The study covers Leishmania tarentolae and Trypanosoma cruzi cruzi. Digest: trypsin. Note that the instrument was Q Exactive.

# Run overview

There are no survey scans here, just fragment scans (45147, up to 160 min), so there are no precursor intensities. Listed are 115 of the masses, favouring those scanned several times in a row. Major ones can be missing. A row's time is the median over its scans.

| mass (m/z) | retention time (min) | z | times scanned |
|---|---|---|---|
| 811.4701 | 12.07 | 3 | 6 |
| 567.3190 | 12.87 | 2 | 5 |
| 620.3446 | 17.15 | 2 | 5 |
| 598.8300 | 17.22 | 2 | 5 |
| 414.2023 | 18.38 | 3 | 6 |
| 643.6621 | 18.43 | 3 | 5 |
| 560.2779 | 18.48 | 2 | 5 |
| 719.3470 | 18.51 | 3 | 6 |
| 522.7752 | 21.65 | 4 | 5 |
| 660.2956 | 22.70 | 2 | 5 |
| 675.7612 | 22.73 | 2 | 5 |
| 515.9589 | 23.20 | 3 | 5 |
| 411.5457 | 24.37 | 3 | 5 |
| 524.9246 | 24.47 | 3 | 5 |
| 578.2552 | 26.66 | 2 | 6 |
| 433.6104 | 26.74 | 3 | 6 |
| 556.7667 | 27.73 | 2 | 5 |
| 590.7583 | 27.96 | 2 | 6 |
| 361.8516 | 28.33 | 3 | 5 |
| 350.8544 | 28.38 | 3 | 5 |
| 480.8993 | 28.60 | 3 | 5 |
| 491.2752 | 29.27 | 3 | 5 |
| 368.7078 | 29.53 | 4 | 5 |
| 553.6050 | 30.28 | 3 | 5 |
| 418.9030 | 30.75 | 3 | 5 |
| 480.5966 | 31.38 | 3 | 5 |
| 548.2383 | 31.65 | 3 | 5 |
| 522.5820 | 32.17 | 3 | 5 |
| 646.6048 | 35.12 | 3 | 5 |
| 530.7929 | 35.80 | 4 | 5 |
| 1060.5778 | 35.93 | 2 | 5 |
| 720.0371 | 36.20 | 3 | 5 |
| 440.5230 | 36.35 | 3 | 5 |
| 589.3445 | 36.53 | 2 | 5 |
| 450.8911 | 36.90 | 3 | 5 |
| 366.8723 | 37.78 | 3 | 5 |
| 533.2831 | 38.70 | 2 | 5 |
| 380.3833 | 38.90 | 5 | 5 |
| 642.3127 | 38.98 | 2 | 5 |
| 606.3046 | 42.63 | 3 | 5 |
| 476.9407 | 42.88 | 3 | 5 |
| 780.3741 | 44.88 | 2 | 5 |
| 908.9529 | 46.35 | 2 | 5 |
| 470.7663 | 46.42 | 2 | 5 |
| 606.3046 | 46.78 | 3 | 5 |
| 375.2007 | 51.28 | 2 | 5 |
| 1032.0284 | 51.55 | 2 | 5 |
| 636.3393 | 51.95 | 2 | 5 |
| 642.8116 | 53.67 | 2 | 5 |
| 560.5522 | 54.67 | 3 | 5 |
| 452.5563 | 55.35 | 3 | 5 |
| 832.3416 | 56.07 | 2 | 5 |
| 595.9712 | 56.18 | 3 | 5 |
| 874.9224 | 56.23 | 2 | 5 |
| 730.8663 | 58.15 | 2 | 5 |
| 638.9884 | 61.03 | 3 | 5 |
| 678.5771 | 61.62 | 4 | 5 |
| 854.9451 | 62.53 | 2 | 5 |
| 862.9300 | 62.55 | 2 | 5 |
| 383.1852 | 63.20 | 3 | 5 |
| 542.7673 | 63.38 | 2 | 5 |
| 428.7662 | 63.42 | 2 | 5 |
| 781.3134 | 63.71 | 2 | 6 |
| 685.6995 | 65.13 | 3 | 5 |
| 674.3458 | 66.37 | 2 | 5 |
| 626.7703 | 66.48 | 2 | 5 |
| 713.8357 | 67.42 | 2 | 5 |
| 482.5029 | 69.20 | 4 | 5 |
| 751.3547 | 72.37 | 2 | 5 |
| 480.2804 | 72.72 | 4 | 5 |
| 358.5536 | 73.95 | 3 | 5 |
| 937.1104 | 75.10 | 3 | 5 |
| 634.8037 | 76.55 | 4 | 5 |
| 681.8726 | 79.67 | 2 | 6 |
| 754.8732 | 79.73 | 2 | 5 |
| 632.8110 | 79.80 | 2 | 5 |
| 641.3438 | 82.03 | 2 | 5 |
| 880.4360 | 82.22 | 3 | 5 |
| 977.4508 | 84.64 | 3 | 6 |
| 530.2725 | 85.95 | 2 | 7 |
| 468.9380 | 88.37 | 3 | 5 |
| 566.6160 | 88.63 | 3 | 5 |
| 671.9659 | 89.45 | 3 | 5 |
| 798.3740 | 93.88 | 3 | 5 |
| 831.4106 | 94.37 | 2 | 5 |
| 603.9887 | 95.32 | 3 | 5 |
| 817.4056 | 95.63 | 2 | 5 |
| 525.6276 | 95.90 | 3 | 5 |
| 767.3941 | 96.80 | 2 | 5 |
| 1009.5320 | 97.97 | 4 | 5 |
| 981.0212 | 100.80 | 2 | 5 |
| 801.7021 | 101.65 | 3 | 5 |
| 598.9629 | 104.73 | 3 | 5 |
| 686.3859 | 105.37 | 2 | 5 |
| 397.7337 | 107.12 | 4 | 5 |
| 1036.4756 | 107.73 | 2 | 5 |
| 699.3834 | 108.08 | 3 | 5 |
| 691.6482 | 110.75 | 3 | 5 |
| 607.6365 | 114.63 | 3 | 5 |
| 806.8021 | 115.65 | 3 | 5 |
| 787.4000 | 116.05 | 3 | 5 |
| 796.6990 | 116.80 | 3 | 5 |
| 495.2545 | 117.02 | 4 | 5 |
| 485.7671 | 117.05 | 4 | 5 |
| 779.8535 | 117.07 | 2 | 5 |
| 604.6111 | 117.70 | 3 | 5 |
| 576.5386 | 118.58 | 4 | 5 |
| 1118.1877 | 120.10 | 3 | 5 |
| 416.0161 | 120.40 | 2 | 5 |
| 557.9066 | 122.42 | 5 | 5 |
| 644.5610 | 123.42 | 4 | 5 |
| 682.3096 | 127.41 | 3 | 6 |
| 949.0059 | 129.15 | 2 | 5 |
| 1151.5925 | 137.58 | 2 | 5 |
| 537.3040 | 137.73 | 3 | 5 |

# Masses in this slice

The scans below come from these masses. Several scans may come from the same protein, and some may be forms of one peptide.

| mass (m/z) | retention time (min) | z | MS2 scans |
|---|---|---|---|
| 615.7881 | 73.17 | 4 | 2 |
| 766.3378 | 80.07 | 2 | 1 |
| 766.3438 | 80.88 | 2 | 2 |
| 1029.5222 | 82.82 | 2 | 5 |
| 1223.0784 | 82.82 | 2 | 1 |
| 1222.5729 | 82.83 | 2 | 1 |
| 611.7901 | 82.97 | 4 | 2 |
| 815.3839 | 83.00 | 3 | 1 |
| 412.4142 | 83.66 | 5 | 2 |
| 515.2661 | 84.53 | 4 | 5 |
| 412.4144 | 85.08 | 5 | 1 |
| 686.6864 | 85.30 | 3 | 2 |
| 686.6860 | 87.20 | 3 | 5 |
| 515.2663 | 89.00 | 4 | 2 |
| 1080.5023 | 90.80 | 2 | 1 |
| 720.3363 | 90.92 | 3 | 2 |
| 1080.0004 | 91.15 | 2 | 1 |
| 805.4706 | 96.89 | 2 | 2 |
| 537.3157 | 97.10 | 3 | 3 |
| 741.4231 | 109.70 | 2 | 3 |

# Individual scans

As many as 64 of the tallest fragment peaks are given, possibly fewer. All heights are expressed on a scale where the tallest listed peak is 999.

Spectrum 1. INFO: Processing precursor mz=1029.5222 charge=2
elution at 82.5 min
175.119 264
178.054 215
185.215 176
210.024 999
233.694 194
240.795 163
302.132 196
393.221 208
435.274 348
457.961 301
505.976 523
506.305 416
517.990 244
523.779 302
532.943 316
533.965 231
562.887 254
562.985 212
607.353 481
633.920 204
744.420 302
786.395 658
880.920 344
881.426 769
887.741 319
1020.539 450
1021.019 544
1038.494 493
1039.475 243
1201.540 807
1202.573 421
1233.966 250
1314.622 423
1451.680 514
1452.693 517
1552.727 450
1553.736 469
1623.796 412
Suggested sequence: ALLHATHLYHDAHANFAR
Certainty: 99%
Runners-up: none close
Matched peaks: y1 = 175.119, y3 = 393.221, b4 = 435.274, b5 = 506.305, b6 = 607.353, b7 = 744.420, y7 = 786.395, y15++ = 880.920, b9 = 1020.539, p-NH3++ = 1021.019, y9 = 1038.494, y10 = 1201.540, y11 = 1314.622, y12 = 1451.680, y12 isotope = 1452.693, y13 = 1552.727, y13 isotope = 1553.736

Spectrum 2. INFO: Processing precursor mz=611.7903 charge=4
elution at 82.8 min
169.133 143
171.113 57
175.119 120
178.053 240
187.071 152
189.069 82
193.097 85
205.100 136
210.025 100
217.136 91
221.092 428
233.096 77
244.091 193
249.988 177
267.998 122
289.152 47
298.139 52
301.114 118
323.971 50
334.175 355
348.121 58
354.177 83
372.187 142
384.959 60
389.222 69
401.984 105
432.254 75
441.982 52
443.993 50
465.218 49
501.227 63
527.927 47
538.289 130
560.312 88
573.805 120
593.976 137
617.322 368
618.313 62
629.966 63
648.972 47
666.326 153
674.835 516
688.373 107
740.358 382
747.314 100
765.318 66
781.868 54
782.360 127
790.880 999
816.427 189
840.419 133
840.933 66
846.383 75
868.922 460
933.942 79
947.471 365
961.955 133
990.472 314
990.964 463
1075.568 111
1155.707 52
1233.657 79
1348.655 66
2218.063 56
Suggested sequence: YGLMGGEGVTMDSAKMQQQKER
Certainty: 99%
Runners-up: none close
Matched peaks: int GL = 171.113, y1 = 175.119, int GE = 187.071, int MG = 189.069, a2 = 193.097, int TM-CO = 205.100, b2 = 221.092, int TM = 233.096, int GGE = 244.091, int GGEG = 301.114, b3 = 334.175, int TMD = 348.121, y3 = 432.254, b4 = 465.218, y8++ = 538.289, y4 = 560.312, y9++ = 573.805, y10++ = 617.322, y11-NH3++ = 666.326, y11++ = 674.835, y5 = 688.373, y12++ = 740.358, b8-H2O = 747.314, b8 = 765.318, y13-H2O++ = 781.868, y13-NH3++ = 782.360, y13++ = 790.880, y6 = 816.427, y14++ = 840.419, b9-H2O = 846.383, y15++ = 868.922, y7 = 947.471, y17++ = 961.955, y18++ = 990.472, y8 = 1075.568, y11 = 1348.655

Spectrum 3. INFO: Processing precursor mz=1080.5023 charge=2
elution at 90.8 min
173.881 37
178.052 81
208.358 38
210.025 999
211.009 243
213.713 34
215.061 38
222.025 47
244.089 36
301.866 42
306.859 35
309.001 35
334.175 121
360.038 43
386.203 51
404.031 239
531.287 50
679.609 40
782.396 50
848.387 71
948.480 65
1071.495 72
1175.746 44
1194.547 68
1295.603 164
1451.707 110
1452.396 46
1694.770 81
Suggested sequence: YGLMGGEGVTMDSAKMQQQK picked at isotope +1
Certainty: 90%
Runners-up: none close
Matched peaks: b3 = 334.175, y3-NH3 = 386.203, y4 = 531.287, y8 = 948.480, p-NH3++ = 1071.495, y10 = 1194.547, y11 = 1295.603, y13 = 1451.707, y16 = 1694.770

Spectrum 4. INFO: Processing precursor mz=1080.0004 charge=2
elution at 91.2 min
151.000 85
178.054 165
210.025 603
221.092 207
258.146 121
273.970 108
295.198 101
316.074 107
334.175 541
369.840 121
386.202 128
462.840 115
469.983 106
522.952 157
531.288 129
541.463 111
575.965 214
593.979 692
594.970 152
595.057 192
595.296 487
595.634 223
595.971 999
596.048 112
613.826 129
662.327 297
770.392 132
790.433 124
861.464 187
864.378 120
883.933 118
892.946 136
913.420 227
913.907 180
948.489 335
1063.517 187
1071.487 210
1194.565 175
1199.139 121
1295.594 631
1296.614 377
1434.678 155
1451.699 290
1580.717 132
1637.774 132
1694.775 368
Relative to scan 2, this peptide measures about 285.15 Da lighter. Shared peaks include that scan's b2 and b3. Shifted by that mass: that scan's y6 to 531.288 (y4 here), y7 to 662.327 (y5 here), y8 to 790.433 (y6 here), y11 to 1063.517 (y9 here).
Suggested sequence: YGLMGGEGVTMDSAKMQQQK
Certainty: 99%
Runners-up: none close
Matched peaks: b2 = 221.092, y2-NH3 = 258.146, b3 = 334.175, y3-NH3 = 386.202, y4 = 531.288, y5 = 662.327, y6 = 790.433, y7 = 861.464, b9 = 864.378, y17++ = 913.420, y8 = 948.489, y9 = 1063.517, p-NH3++ = 1071.487, y10 = 1194.565, y11 = 1295.594, y13-NH3 = 1434.678, y13 = 1451.699, y14 = 1580.717, y15 = 1637.774, y16 = 1694.775

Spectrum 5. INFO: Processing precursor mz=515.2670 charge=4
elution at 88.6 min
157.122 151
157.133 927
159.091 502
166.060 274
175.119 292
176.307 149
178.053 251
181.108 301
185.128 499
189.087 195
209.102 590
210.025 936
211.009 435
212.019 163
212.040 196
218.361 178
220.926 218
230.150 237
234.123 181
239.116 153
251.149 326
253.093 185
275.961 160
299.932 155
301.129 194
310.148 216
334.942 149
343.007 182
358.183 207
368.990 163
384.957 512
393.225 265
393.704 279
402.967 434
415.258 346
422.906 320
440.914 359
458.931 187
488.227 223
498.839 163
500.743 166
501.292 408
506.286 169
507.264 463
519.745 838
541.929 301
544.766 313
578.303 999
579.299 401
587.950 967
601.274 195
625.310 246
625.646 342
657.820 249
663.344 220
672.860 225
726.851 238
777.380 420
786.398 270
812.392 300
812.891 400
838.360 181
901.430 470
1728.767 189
Same neutral mass as scan 1, at another charge, but 6 min later. Recurring here: scan 1's y1, y3 and y7.
Suggested sequence: ALLHATHLYHDAHANFAR
Certainty: 99%
Runners-up: none close
Matched peaks: a2 = 157.133, y1 = 175.119, b2 = 185.128, int HAT = 310.148, y6++ = 358.183, y3 = 393.225, y7++ = 393.704, y4 = 507.264, y9++ = 519.745, y14+++ = 541.929, y5 = 578.303, y10++ = 601.274, y16+++ = 625.310, y16+++ isotope = 625.646, y11++ = 657.820, b12-H2O++ = 663.344, y7 = 786.398, y14++ = 812.392, y14++ isotope = 812.891, y8 = 901.430

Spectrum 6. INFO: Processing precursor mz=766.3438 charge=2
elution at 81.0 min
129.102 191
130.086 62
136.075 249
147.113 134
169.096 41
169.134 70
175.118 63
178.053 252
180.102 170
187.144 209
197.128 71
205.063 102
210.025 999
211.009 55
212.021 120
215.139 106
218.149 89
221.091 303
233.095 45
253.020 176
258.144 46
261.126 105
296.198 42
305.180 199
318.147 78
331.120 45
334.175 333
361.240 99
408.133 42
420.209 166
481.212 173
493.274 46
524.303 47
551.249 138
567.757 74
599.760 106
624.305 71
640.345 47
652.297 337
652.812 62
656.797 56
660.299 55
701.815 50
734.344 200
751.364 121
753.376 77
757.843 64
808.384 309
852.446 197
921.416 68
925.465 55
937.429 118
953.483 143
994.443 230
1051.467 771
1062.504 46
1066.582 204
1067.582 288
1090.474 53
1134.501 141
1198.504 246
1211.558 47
Compared with scan 4, the neutral mass is about 627.31 Da lighter. Recurring here: that scan's b2 and b3. Moved by the same mass, divided by the ion's charge: that scan's y17++ to 599.760 (y12++ here).
Suggested sequence: YGLM(ox)GGEGVTMDSAK
Certainty: 99%
Runners-up: none close
Matched peaks: y1-H2O = 129.102, y1-NH3 = 130.086, imm(Y) = 136.075, y1 = 147.113, int M(ox)G = 205.063, y2 = 218.149, b2 = 221.091, int TM = 233.095, int GVT = 258.144, int LM(ox) = 261.126, y3 = 305.180, int GLM(ox) = 318.147, b3 = 334.175, y4 = 420.209, b4 = 481.212, y5 = 551.249, y12-CH4SO++ = 567.757, y12++ = 599.760, y6 = 652.297, b7-CH4SO = 660.299, y7-NH3 = 734.344, y7 = 751.364, y8 = 808.384, y9 = 937.429, y10 = 994.443, y11 = 1051.467, y12-CH4SO = 1134.501, y12 = 1198.504

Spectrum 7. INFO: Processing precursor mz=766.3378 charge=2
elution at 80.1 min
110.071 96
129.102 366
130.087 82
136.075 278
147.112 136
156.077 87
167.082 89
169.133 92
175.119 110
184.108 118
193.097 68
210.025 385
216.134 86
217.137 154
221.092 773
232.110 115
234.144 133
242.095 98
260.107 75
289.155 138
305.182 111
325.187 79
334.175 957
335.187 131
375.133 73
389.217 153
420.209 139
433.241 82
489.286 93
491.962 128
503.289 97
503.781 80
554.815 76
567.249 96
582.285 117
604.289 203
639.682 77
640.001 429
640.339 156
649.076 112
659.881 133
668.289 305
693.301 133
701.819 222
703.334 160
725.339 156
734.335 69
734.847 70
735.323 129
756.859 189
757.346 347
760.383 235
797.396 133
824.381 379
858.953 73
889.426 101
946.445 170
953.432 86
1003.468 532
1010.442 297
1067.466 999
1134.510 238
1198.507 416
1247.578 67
The same precursor as scan 6. A modification may sit on another residue here, which would move the fragments between the two sites. The peaks in common include scan 6's b2, b3, y1, y3, y4 and y12.
Suggested sequence: YGLMGGEGVTM(ox)DSAK
Certainty: 90%
Runners-up: none close
Matched peaks: y1-H2O = 129.102, y1-NH3 = 130.087, imm(Y) = 136.075, y1 = 147.112, a2 = 193.097, b2 = 221.092, y3 = 305.182, b3 = 334.175, int MGGE = 375.133, y4 = 420.209, y5 = 567.249, y6-CH4SO = 604.289, y6 = 668.289, y8-CH4SO = 760.383, y8 = 824.381, y9-CH4SO = 889.426, y10-CH4SO = 946.445, y9 = 953.432, y11-CH4SO = 1003.468, y10 = 1010.442, y11 = 1067.466, y12-CH4SO = 1134.510, y12 = 1198.507

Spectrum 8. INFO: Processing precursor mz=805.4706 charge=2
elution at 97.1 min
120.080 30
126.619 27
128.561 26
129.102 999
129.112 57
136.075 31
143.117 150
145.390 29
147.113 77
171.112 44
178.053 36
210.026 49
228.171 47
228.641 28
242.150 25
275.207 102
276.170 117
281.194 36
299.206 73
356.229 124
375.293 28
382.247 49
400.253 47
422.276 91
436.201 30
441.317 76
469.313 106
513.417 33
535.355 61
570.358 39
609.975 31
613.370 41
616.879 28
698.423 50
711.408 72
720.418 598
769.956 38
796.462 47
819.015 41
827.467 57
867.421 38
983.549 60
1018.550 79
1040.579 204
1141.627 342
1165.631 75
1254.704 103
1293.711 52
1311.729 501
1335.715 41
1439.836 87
Suggested sequence: AVKGLTGGVEYLFKK
Certainty: 99%
Runners-up: none close
Matched peaks: imm(F) = 120.080, y1-H2O = 129.102, imm(Y) = 136.075, a2 = 143.117, y1 = 147.113, b2 = 171.112, int VK = 228.171, y2 = 275.207, int FK = 276.170, b3-H2O = 281.194, b3 = 299.206, b4 = 356.229, int KGLT = 400.253, y3 = 422.276, a5 = 441.317, b5 = 469.313, y4 = 535.355, b6 = 570.358, y5 = 698.423, y13-H2O++ = 711.408, y13++ = 720.418, y14++ = 769.956, p-H2O++ = 796.462, y6 = 827.467, y8 = 983.549, y9 = 1040.579, y10 = 1141.627, y11 = 1254.704, y12-H2O = 1293.711, y12 = 1311.729, b13 = 1335.715, y13 = 1439.836

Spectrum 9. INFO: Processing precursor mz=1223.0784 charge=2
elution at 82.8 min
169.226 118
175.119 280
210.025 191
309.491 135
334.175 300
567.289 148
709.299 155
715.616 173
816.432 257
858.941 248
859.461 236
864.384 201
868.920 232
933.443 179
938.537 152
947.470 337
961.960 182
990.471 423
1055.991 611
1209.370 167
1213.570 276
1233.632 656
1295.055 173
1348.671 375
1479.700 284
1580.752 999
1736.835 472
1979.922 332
Suggested sequence: YGLMGGEGVTMDSAKMQQQKER picked at isotope +1
Certainty: 99%
Runners-up: none close
Matched peaks: y1 = 175.119, b3 = 334.175, y6 = 816.432, b9 = 864.384, y15++ = 868.920, y16++ = 933.443, y7 = 947.470, y17++ = 961.960, y18++ = 990.471, y19++ = 1055.991, p-H2O++ = 1213.570, y10 = 1233.632, y11 = 1348.671, y12 = 1479.700, y13 = 1580.752, y15 = 1736.835, y18 = 1979.922

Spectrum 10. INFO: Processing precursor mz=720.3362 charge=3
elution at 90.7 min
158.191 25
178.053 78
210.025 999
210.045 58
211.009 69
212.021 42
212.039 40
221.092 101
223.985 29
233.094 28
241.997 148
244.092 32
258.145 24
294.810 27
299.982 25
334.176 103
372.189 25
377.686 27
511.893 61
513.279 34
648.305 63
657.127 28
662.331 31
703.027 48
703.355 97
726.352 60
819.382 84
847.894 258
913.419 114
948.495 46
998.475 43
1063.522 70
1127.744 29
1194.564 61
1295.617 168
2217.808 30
The same neutral mass as scan 4, at another charge and at about the same time. Shared peaks include that scan's b2, b3, y5, y8, y9, y10, y11 and y17++.
Suggested sequence: YGLMGGEGVTMDSAKMQQQK
Certainty: 99%
Runners-up: none close
Matched peaks: b2 = 221.092, int GGE = 244.092, y2-NH3 = 258.145, b3 = 334.176, y4-H2O = 513.279, y11++ = 648.305, y5 = 662.331, y13++ = 726.352, y15++ = 819.382, y16++ = 847.894, y17++ = 913.419, y8 = 948.495, y19++ = 998.475, y9 = 1063.522, y10 = 1194.564, y11 = 1295.617

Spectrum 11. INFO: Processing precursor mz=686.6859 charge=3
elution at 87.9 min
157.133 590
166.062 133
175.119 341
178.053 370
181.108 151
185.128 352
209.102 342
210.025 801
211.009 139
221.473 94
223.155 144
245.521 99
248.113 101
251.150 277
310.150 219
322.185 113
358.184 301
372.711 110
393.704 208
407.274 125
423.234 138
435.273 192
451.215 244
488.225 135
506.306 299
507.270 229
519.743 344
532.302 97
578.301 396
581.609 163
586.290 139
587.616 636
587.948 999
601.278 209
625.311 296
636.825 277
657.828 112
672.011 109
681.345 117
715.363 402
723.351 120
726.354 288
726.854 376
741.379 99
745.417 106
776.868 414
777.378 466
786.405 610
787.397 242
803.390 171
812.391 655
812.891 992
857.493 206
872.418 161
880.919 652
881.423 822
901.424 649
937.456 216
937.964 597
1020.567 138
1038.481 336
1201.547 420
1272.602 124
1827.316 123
Same neutral mass as scan 5, at another charge. Recurring here: scan 5's y7, y7++, y8, y9++, y10++, y11++, y14++ and y16+++.
Suggested sequence: ALLHATHLYHDAHANFAR
Certainty: 99%
Runners-up: none close
Matched peaks: a2 = 157.133, y1 = 175.119, int HA-CO = 181.108, b2 = 185.128, int HA = 209.102, int LH-CO = 223.155, int LH = 251.150, int HAT = 310.150, int LHA = 322.185, y6++ = 358.184, b7++ = 372.711, y7++ = 393.704, a4 = 407.274, int LHAT = 423.234, b4 = 435.273, y8++ = 451.215, b5 = 506.306, y4 = 507.270, y9++ = 519.743, y5 = 578.301, y15+++ = 587.616, y15+++ isotope = 587.948, y10++ = 601.278, y16+++ = 625.311, b11++ = 636.825, y11++ = 657.828, y6 = 715.363, y12++ = 726.354, y12++ isotope = 726.854, y13++ = 776.868, y7 = 786.405, y14-H2O++ = 803.390, y14++ = 812.391, y14++ isotope = 812.891, b8 = 857.493, y15-NH3++ = 872.418, y15++ = 880.919, y15++ isotope = 881.423, y8 = 901.424, y16++ = 937.456, b9 = 1020.567, y9 = 1038.481, y10 = 1201.547

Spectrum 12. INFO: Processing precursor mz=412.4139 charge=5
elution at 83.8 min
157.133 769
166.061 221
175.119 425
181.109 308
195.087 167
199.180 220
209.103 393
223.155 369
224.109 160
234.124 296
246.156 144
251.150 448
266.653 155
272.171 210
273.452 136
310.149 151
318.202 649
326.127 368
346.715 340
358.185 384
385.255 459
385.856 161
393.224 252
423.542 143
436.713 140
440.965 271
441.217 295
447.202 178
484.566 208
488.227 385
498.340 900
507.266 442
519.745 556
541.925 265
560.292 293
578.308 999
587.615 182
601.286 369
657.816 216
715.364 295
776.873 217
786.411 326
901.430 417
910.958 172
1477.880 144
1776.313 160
Same neutral mass as scan 11, in a different charge state, but 4 min earlier. The peaks in common include scan 11's y6++, y7, y8, y9++, y10++, y11++, y13++ and y15+++.
Suggested sequence: ALLHATHLYHDAHANFAR
Certainty: 99%
Runners-up: none close
Matched peaks: a2 = 157.133, y1 = 175.119, int HA-CO = 181.109, int HA = 209.103, int LH-CO = 223.155, y2 = 246.156, int LH = 251.150, int HAT = 310.149, y6++ = 358.185, y3 = 393.224, y12+++ = 484.566, y4 = 507.266, y9++ = 519.745, y14+++ = 541.925, y5 = 578.308, y15+++ = 587.615, y10++ = 601.286, y11++ = 657.816, y6 = 715.364, y13++ = 776.873, y7 = 786.411, y8 = 901.430

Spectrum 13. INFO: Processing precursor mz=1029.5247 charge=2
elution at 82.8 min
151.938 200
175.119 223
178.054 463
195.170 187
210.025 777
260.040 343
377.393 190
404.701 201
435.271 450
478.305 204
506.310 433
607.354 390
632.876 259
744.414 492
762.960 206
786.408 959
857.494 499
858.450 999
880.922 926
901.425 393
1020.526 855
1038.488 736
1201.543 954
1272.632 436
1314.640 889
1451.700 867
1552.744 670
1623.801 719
The same neutral mass as scan 11, at another charge, but 5 min earlier. The peaks in common include scan 11's b5, b8, y1, y7, y8, y9, y10 and y15++.
Suggested sequence: ALLHATHLYHDAHANFAR
Certainty: 99%
Runners-up: none close
Matched peaks: y1 = 175.119, b4 = 435.271, b5 = 506.310, b6 = 607.354, b7 = 744.414, y7 = 786.408, b8 = 857.494, y15++ = 880.922, y8 = 901.425, p-H2O++ = 1020.526, y9 = 1038.488, y10 = 1201.543, b11 = 1272.632, y11 = 1314.640, y12 = 1451.700, y13 = 1552.744, y14 = 1623.801

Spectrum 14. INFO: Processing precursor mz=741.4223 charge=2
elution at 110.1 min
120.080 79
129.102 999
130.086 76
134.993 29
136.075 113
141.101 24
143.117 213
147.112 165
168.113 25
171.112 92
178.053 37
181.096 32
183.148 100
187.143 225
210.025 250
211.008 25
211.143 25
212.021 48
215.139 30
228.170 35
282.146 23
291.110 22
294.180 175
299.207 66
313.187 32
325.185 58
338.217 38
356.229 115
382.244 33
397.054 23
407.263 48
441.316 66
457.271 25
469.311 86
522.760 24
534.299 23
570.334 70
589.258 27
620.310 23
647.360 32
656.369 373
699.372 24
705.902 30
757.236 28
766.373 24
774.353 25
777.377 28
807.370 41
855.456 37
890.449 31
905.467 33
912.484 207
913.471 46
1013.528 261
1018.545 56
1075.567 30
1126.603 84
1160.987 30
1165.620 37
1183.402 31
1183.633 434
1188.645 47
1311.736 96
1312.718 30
Relative to scan 8, this peptide measures about 128.10 Da lighter. Shared peaks include that scan's b2, b3, b4, b5 and y1. Moved by the same mass: that scan's y3 to 294.180 (y2 here), y4 to 407.263 (y3 here), y5 to 570.334 (y4 here), y6 to 699.372 (y5 here), y8 to 855.456 (y7 here).
Suggested sequence: AVKGLTGGVEYLFK
Certainty: 99%
Runners-up: none close
Matched peaks: imm(F) = 120.080, y1-H2O = 129.102, y1-NH3 = 130.086, imm(Y) = 136.075, a2 = 143.117, y1 = 147.112, b2 = 171.112, int LT-CO = 187.143, int LT = 215.139, int VK = 228.170, y2 = 294.180, b3 = 299.207, b4-H2O = 338.217, b4 = 356.229, y3 = 407.263, a5 = 441.316, b5 = 469.311, y4 = 570.334, y12-H2O++ = 647.360, y12++ = 656.369, y5 = 699.372, y13++ = 705.902, y7 = 855.456, y8 = 912.484, y9 = 1013.528, b11 = 1075.567, y10 = 1126.603, y11-H2O = 1165.620, y11 = 1183.633, b12 = 1188.645, y12 = 1311.736

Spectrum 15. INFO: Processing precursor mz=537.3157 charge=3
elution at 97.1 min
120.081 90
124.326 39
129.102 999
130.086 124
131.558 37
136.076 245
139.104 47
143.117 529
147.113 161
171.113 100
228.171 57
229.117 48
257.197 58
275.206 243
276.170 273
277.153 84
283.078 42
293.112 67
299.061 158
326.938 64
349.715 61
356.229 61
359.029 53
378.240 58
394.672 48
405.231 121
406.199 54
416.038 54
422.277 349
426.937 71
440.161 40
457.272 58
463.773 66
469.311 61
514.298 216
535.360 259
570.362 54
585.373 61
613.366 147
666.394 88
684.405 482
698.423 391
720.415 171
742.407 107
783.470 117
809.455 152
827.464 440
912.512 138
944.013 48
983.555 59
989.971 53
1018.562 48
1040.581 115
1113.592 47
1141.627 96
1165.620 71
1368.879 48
The same neutral mass as scan 8, at another charge and at about the same time. Shared peaks include scan 8's y3, y4, y5, y6, y8, y9, y10 and y13++.
Suggested sequence: AVKGLTGGVEYLFKK
Certainty: 99%
Runners-up: none close
Matched peaks: imm(F) = 120.081, y1-H2O = 129.102, y1-NH3 = 130.086, imm(Y) = 136.076, a2 = 143.117, y1 = 147.113, b2 = 171.113, int VK = 228.171, int VE = 229.117, y2-H2O = 257.197, y2 = 275.206, int FK = 276.170, int YL = 277.153, int EY = 293.112, y5++ = 349.715, b4 = 356.229, y6-H2O++ = 405.231, int EYL = 406.199, y3 = 422.277, y7++ = 463.773, b5 = 469.311, y4 = 535.360, b6 = 570.362, b8-H2O = 666.394, b8 = 684.405, y5 = 698.423, y13++ = 720.415, b9 = 783.470, y6-H2O = 809.455, y6 = 827.464, b10 = 912.512, y8 = 983.555, y9 = 1040.581, y10 = 1141.627

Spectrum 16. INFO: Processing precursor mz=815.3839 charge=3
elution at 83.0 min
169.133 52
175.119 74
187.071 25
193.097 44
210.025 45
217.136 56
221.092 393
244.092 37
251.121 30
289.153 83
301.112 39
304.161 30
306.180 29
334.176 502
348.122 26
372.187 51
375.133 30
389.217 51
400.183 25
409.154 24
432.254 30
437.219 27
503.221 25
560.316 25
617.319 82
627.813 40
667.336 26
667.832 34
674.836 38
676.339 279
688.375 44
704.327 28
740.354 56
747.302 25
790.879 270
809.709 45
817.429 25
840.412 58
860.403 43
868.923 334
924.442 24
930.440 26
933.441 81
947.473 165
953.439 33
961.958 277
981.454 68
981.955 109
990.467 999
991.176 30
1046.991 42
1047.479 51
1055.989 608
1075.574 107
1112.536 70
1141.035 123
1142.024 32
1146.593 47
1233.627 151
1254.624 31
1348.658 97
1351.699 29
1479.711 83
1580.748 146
Same neutral mass as scan 2, in a different charge state and at about the same time. Shared peaks include that scan's y11, y11++, y12++, y13++, y14++, y15++, y17++ and y18++.
Suggested sequence: YGLMGGEGVTMDSAKMQQQKER
Certainty: 99%
Runners-up: none close
Matched peaks: y1 = 175.119, int GE = 187.071, a2 = 193.097, b2 = 221.092, int GGE = 244.092, int GGEG = 301.112, y2 = 304.161, a3 = 306.180, b3 = 334.176, int TMD = 348.122, int MGGE = 375.133, y3 = 432.254, y4 = 560.316, y10++ = 617.319, y11++ = 674.836, y5 = 688.375, y19+++ = 704.327, y12++ = 740.354, b8-H2O = 747.302, y13++ = 790.879, p-NH3+++ = 809.709, y14++ = 840.412, y15-NH3++ = 860.403, y15++ = 868.923, y16-H2O++ = 924.442, y7-NH3 = 930.440, y16++ = 933.441, y7 = 947.473, y17-NH3++ = 953.439, y17++ = 961.958, y18-H2O++ = 981.454, y18-NH3++ = 981.955, y18++ = 990.467, y19-H2O++ = 1046.991, y19-NH3++ = 1047.479, y19++ = 1055.989, y8 = 1075.574, y20++ = 1112.536, y21++ = 1141.035, y9 = 1146.593, y10 = 1233.627, y11 = 1348.658, y12 = 1479.711, y13 = 1580.748

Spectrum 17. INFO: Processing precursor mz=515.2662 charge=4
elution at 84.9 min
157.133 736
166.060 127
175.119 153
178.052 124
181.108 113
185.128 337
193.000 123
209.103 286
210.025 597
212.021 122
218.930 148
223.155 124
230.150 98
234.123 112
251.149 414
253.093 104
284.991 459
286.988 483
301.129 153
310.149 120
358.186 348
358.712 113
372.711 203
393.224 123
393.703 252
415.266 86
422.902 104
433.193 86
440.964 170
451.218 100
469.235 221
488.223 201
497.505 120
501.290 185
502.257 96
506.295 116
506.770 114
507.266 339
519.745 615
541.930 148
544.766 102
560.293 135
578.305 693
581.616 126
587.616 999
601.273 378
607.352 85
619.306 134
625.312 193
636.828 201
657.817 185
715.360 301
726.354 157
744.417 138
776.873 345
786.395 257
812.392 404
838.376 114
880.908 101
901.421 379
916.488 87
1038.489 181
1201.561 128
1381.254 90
The same neutral mass as scan 11, in a different charge state, but 3 min earlier. Shared peaks include that scan's y10++, y11++, y12++, y13++, y14++, y15++, y15+++ and y16+++.
Suggested sequence: ALLHATHLYHDAHANFAR
Certainty: 99%
Runners-up: none close
Matched peaks: a2 = 157.133, y1 = 175.119, int HA-CO = 181.108, b2 = 185.128, int HA = 209.103, int LH-CO = 223.155, int LH = 251.149, int HD = 253.093, int YH = 301.129, int HAT = 310.149, y6++ = 358.186, b7++ = 372.711, y3 = 393.224, y7++ = 393.703, y15++++ = 440.964, y8++ = 451.218, y16++++ = 469.235, y17++++ = 497.505, y4 = 507.266, y9++ = 519.745, y14+++ = 541.930, y5 = 578.305, y15+++ = 587.616, y10++ = 601.273, b6 = 607.352, y16+++ = 625.312, b11++ = 636.828, y11++ = 657.817, y6 = 715.360, y12++ = 726.354, b7 = 744.417, y13++ = 776.873, y7 = 786.395, y14++ = 812.392, y15++ = 880.908, y8 = 901.421, y9 = 1038.489, y10 = 1201.561

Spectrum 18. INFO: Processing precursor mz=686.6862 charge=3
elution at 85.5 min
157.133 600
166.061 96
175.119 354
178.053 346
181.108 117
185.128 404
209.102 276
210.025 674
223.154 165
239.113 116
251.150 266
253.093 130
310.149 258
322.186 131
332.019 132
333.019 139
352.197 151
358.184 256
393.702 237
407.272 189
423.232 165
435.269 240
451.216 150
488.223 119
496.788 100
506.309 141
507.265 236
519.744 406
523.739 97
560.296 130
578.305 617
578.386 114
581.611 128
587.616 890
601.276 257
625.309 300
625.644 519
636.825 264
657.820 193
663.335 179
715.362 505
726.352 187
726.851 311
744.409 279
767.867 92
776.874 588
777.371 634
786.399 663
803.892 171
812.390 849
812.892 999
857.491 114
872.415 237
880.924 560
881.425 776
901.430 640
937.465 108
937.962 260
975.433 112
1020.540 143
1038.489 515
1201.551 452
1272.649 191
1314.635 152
The same precursor as scan 11, but 2 min earlier. Shared peaks include scan 11's y11++, y12++, y13++, y14++, y15++, y15+++, y16++ and y16+++.
Suggested sequence: ALLHATHLYHDAHANFAR
Certainty: 99%
Runners-up: none close
Matched peaks: a2 = 157.133, y1 = 175.119, int HA-CO = 181.108, b2 = 185.128, int HA = 209.102, int LH-CO = 223.154, int TH = 239.113, int LH = 251.150, int HD = 253.093, int HAT = 310.149, int LHA = 322.186, int THL = 352.197, y6++ = 358.184, y7++ = 393.702, int LHAT = 423.232, b4 = 435.269, y8++ = 451.216, b5 = 506.309, y4 = 507.265, y9++ = 519.744, y5 = 578.305, y15+++ = 587.616, y10++ = 601.276, y16+++ = 625.309, y16+++ isotope = 625.644, b11++ = 636.825, y11++ = 657.820, b12-H2O++ = 663.335, y6 = 715.362, y12++ = 726.352, y12++ isotope = 726.851, b7 = 744.409, y13-H2O++ = 767.867, y13++ = 776.874, y13++ isotope = 777.371, y7 = 786.399, y14++ = 812.390, y14++ isotope = 812.892, b8 = 857.491, y15-NH3++ = 872.415, y15++ = 880.924, y15++ isotope = 881.425, y8 = 901.430, y16++ = 937.465, y9 = 1038.489, y10 = 1201.551, b11 = 1272.649, y11 = 1314.635

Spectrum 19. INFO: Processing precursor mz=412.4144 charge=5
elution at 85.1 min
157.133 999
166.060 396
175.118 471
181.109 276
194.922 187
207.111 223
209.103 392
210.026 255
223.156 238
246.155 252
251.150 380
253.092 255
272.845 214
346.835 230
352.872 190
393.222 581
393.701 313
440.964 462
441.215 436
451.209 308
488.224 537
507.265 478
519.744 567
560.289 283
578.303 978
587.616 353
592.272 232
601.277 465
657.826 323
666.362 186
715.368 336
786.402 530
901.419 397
The same neutral mass as scan 17, at another charge and at about the same time. Recurring here: scan 17's y7, y7++, y8, y8++, y9++, y10++, y11++ and y15+++.
Suggested sequence: ALLHATHLYHDAHANFAR
Certainty: 99%
Runners-up: none close
Matched peaks: a2 = 157.133, y1 = 175.118, int HA-CO = 181.109, int HA = 209.103, int LH-CO = 223.156, y2 = 246.155, int LH = 251.150, int HD = 253.092, y9+++ = 346.835, y3 = 393.222, y7++ = 393.701, y8++ = 451.209, y4 = 507.265, y9++ = 519.744, y5 = 578.303, y15+++ = 587.616, y10-H2O++ = 592.272, y10++ = 601.277, y11++ = 657.826, y6 = 715.368, y7 = 786.402, y8 = 901.419

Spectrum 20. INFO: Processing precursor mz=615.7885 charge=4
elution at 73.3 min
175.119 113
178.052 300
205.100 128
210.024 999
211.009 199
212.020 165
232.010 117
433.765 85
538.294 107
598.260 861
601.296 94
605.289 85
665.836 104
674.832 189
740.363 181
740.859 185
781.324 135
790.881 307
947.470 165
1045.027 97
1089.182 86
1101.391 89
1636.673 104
Against scan 2, this peptide measures about 15.99 Da heavier. Recurring here: scan 2's y1, y7, y8++, y11++, y12++ and y13++. Shifted by that mass: scan 2's b8 to 781.324.
Suggested sequence: YGLM(ox)GGEGVTMDSAKMQQQKER
Certainty: 90%
Runners-up: none close
Matched peaks: y1 = 175.119, y8++ = 538.294, y11-H2O++ = 665.836, y11++ = 674.832, y12++ = 740.363, y12++ isotope = 740.859, b8 = 781.324, y13++ = 790.881, y7 = 947.470

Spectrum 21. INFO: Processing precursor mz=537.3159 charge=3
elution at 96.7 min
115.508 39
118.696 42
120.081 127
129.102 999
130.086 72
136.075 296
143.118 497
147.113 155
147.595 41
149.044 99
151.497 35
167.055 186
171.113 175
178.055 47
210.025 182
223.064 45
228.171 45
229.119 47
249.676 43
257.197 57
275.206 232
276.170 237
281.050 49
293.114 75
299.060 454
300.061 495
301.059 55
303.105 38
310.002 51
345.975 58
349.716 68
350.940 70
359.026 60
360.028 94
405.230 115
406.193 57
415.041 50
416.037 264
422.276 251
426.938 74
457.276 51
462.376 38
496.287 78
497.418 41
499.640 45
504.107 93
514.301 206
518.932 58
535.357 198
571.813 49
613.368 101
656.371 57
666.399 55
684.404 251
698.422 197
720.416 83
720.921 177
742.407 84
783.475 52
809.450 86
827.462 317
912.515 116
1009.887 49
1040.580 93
The same precursor as scan 15 and at about the same time. Recurring here: scan 15's y2, y3, y4, y5, y5++, y6, y9 and y13++.
Suggested sequence: AVKGLTGGVEYLFKK
Certainty: 99%
Runners-up: none close
Matched peaks: imm(F) = 120.081, y1-H2O = 129.102, y1-NH3 = 130.086, imm(Y) = 136.075, a2 = 143.118, y1 = 147.113, b2 = 171.113, int VK = 228.171, int VE = 229.119, y2-H2O = 257.197, y2 = 275.206, int FK = 276.170, int EY = 293.114, y5++ = 349.716, y6-H2O++ = 405.230, y3 = 422.276, y4 = 535.357, y12++ = 656.371, b8-H2O = 666.399, b8 = 684.404, y5 = 698.422, y13++ = 720.416, b9 = 783.475, y6-H2O = 809.450, y6 = 827.462, b10 = 912.515, y9 = 1040.580

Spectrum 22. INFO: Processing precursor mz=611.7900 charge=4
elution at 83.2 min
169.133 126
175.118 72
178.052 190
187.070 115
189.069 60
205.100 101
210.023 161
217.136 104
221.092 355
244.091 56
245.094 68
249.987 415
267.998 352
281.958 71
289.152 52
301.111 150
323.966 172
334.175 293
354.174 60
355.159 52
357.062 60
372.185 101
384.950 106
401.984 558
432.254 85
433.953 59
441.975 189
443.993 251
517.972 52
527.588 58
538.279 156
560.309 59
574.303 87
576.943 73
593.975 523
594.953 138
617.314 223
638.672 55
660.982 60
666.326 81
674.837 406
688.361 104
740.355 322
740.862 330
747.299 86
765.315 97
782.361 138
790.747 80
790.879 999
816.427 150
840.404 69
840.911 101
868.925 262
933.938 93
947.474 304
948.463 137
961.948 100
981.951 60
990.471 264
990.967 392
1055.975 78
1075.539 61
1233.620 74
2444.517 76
The same neutral mass as scan 16, in a different charge state and at about the same time. The peaks in common include scan 16's y11++, y12++, y13++, y14++, y15++, y17++, y18++ and y19++.
Suggested sequence: YGLMGGEGVTMDSAKMQQQKER
Certainty: 99%
Runners-up: none close
Matched peaks: y1 = 175.118, int GE = 187.070, int MG = 189.069, b2 = 221.092, int GGE = 244.091, int GGEG = 301.111, b3 = 334.175, y3 = 432.254, y13+++ = 527.588, y8++ = 538.279, y4 = 560.309, y10++ = 617.314, y11-NH3++ = 666.326, y11++ = 674.837, y5 = 688.361, y12++ = 740.355, y12++ isotope = 740.862, b8-H2O = 747.299, b8 = 765.315, y13-NH3++ = 782.361, y13++ = 790.879, y6 = 816.427, y14++ = 840.404, y14++ isotope = 840.911, y15++ = 868.925, y7 = 947.474, y17++ = 961.948, y18-NH3++ = 981.951, y18++ = 990.471, y18++ isotope = 990.967, y19++ = 1055.975, y10 = 1233.620

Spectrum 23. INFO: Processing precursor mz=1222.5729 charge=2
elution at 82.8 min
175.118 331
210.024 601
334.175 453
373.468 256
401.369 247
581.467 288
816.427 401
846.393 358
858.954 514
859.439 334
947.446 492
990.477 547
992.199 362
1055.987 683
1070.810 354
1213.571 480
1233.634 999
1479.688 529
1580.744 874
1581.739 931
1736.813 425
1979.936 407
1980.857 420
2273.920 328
The same neutral mass as scan 22, at another charge and at about the same time. Shared peaks include that scan's b3, y1, y6, y10, y18++ and y19++.
Suggested sequence: YGLMGGEGVTMDSAKMQQQKER
Certainty: 90%
Runners-up: none close
Matched peaks: y1 = 175.118, b3 = 334.175, y6 = 816.427, b9-H2O = 846.393, b10-H2O = 947.446, y18++ = 990.477, y19++ = 1055.987, p-H2O++ = 1213.571, y10 = 1233.634, y12 = 1479.688, y13 = 1580.744, y13 isotope = 1581.739, y15 = 1736.813, y18 = 1979.936

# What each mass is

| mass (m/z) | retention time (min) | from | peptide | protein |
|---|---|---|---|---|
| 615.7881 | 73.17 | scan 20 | YGLM(ox)GGEGVTMDSAKMQQQKER | Dihydrolipoyl dehydrogenase (A0A7J6Y8L3) |
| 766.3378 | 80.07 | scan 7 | YGLMGGEGVTM(ox)DSAK | Dihydrolipoyl dehydrogenase (A0A7J6Y8L3) |
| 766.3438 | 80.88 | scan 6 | YGLM(ox)GGEGVTMDSAK | Dihydrolipoyl dehydrogenase (A0A7J6Y8L3) |
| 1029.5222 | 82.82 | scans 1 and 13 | ALLHATHLYHDAHANFAR | Dihydrolipoyl dehydrogenase (A0A7J6Y8L3) |
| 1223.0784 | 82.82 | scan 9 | YGLMGGEGVTMDSAKMQQQKER picked at isotope +1 | Dihydrolipoyl dehydrogenase (A0A7J6Y8L3) |
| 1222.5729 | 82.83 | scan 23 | YGLMGGEGVTMDSAKMQQQKER | Dihydrolipoyl dehydrogenase (A0A7J6Y8L3) |
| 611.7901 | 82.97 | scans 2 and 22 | YGLMGGEGVTMDSAKMQQQKER | Dihydrolipoyl dehydrogenase (A0A7J6Y8L3) |
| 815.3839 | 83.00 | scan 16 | YGLMGGEGVTMDSAKMQQQKER | Dihydrolipoyl dehydrogenase (A0A7J6Y8L3) |
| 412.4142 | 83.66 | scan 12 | ALLHATHLYHDAHANFAR | Dihydrolipoyl dehydrogenase (A0A7J6Y8L3) |
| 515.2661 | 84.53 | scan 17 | ALLHATHLYHDAHANFAR | Dihydrolipoyl dehydrogenase (A0A7J6Y8L3) |
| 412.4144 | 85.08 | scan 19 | ALLHATHLYHDAHANFAR | Dihydrolipoyl dehydrogenase (A0A7J6Y8L3) |
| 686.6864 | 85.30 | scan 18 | ALLHATHLYHDAHANFAR | Dihydrolipoyl dehydrogenase (A0A7J6Y8L3) |
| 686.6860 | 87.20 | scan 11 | ALLHATHLYHDAHANFAR | Dihydrolipoyl dehydrogenase (A0A7J6Y8L3) |
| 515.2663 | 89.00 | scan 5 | ALLHATHLYHDAHANFAR | Dihydrolipoyl dehydrogenase (A0A7J6Y8L3) |
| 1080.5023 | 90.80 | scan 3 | YGLMGGEGVTMDSAKMQQQK picked at isotope +1 | Dihydrolipoyl dehydrogenase (A0A7J6Y8L3) |
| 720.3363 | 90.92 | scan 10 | YGLMGGEGVTMDSAKMQQQK | Dihydrolipoyl dehydrogenase (A0A7J6Y8L3) |
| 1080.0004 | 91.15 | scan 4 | YGLMGGEGVTMDSAKMQQQK | Dihydrolipoyl dehydrogenase (A0A7J6Y8L3) |
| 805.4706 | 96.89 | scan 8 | AVKGLTGGVEYLFKK | Dihydrolipoyl dehydrogenase (A0A7J6Y8L3) |
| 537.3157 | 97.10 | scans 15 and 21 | AVKGLTGGVEYLFKK | Dihydrolipoyl dehydrogenase (A0A7J6Y8L3) |
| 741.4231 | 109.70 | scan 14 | AVKGLTGGVEYLFK | Dihydrolipoyl dehydrogenase (A0A7J6Y8L3) |

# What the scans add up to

- Scans 1, 2, 3, 4, 5, 6, 7, 8, 9, 10, 11, 12, 13, 14, 15, 16, 17, 18, 19, 20, 21, 22 and 23: 6 peptides of Dihydrolipoyl dehydrogenase (ECC02_003979, A0A7J6Y8L3, Trypanosoma cruzi). These scans cover residues 164-218 of its 581 residues.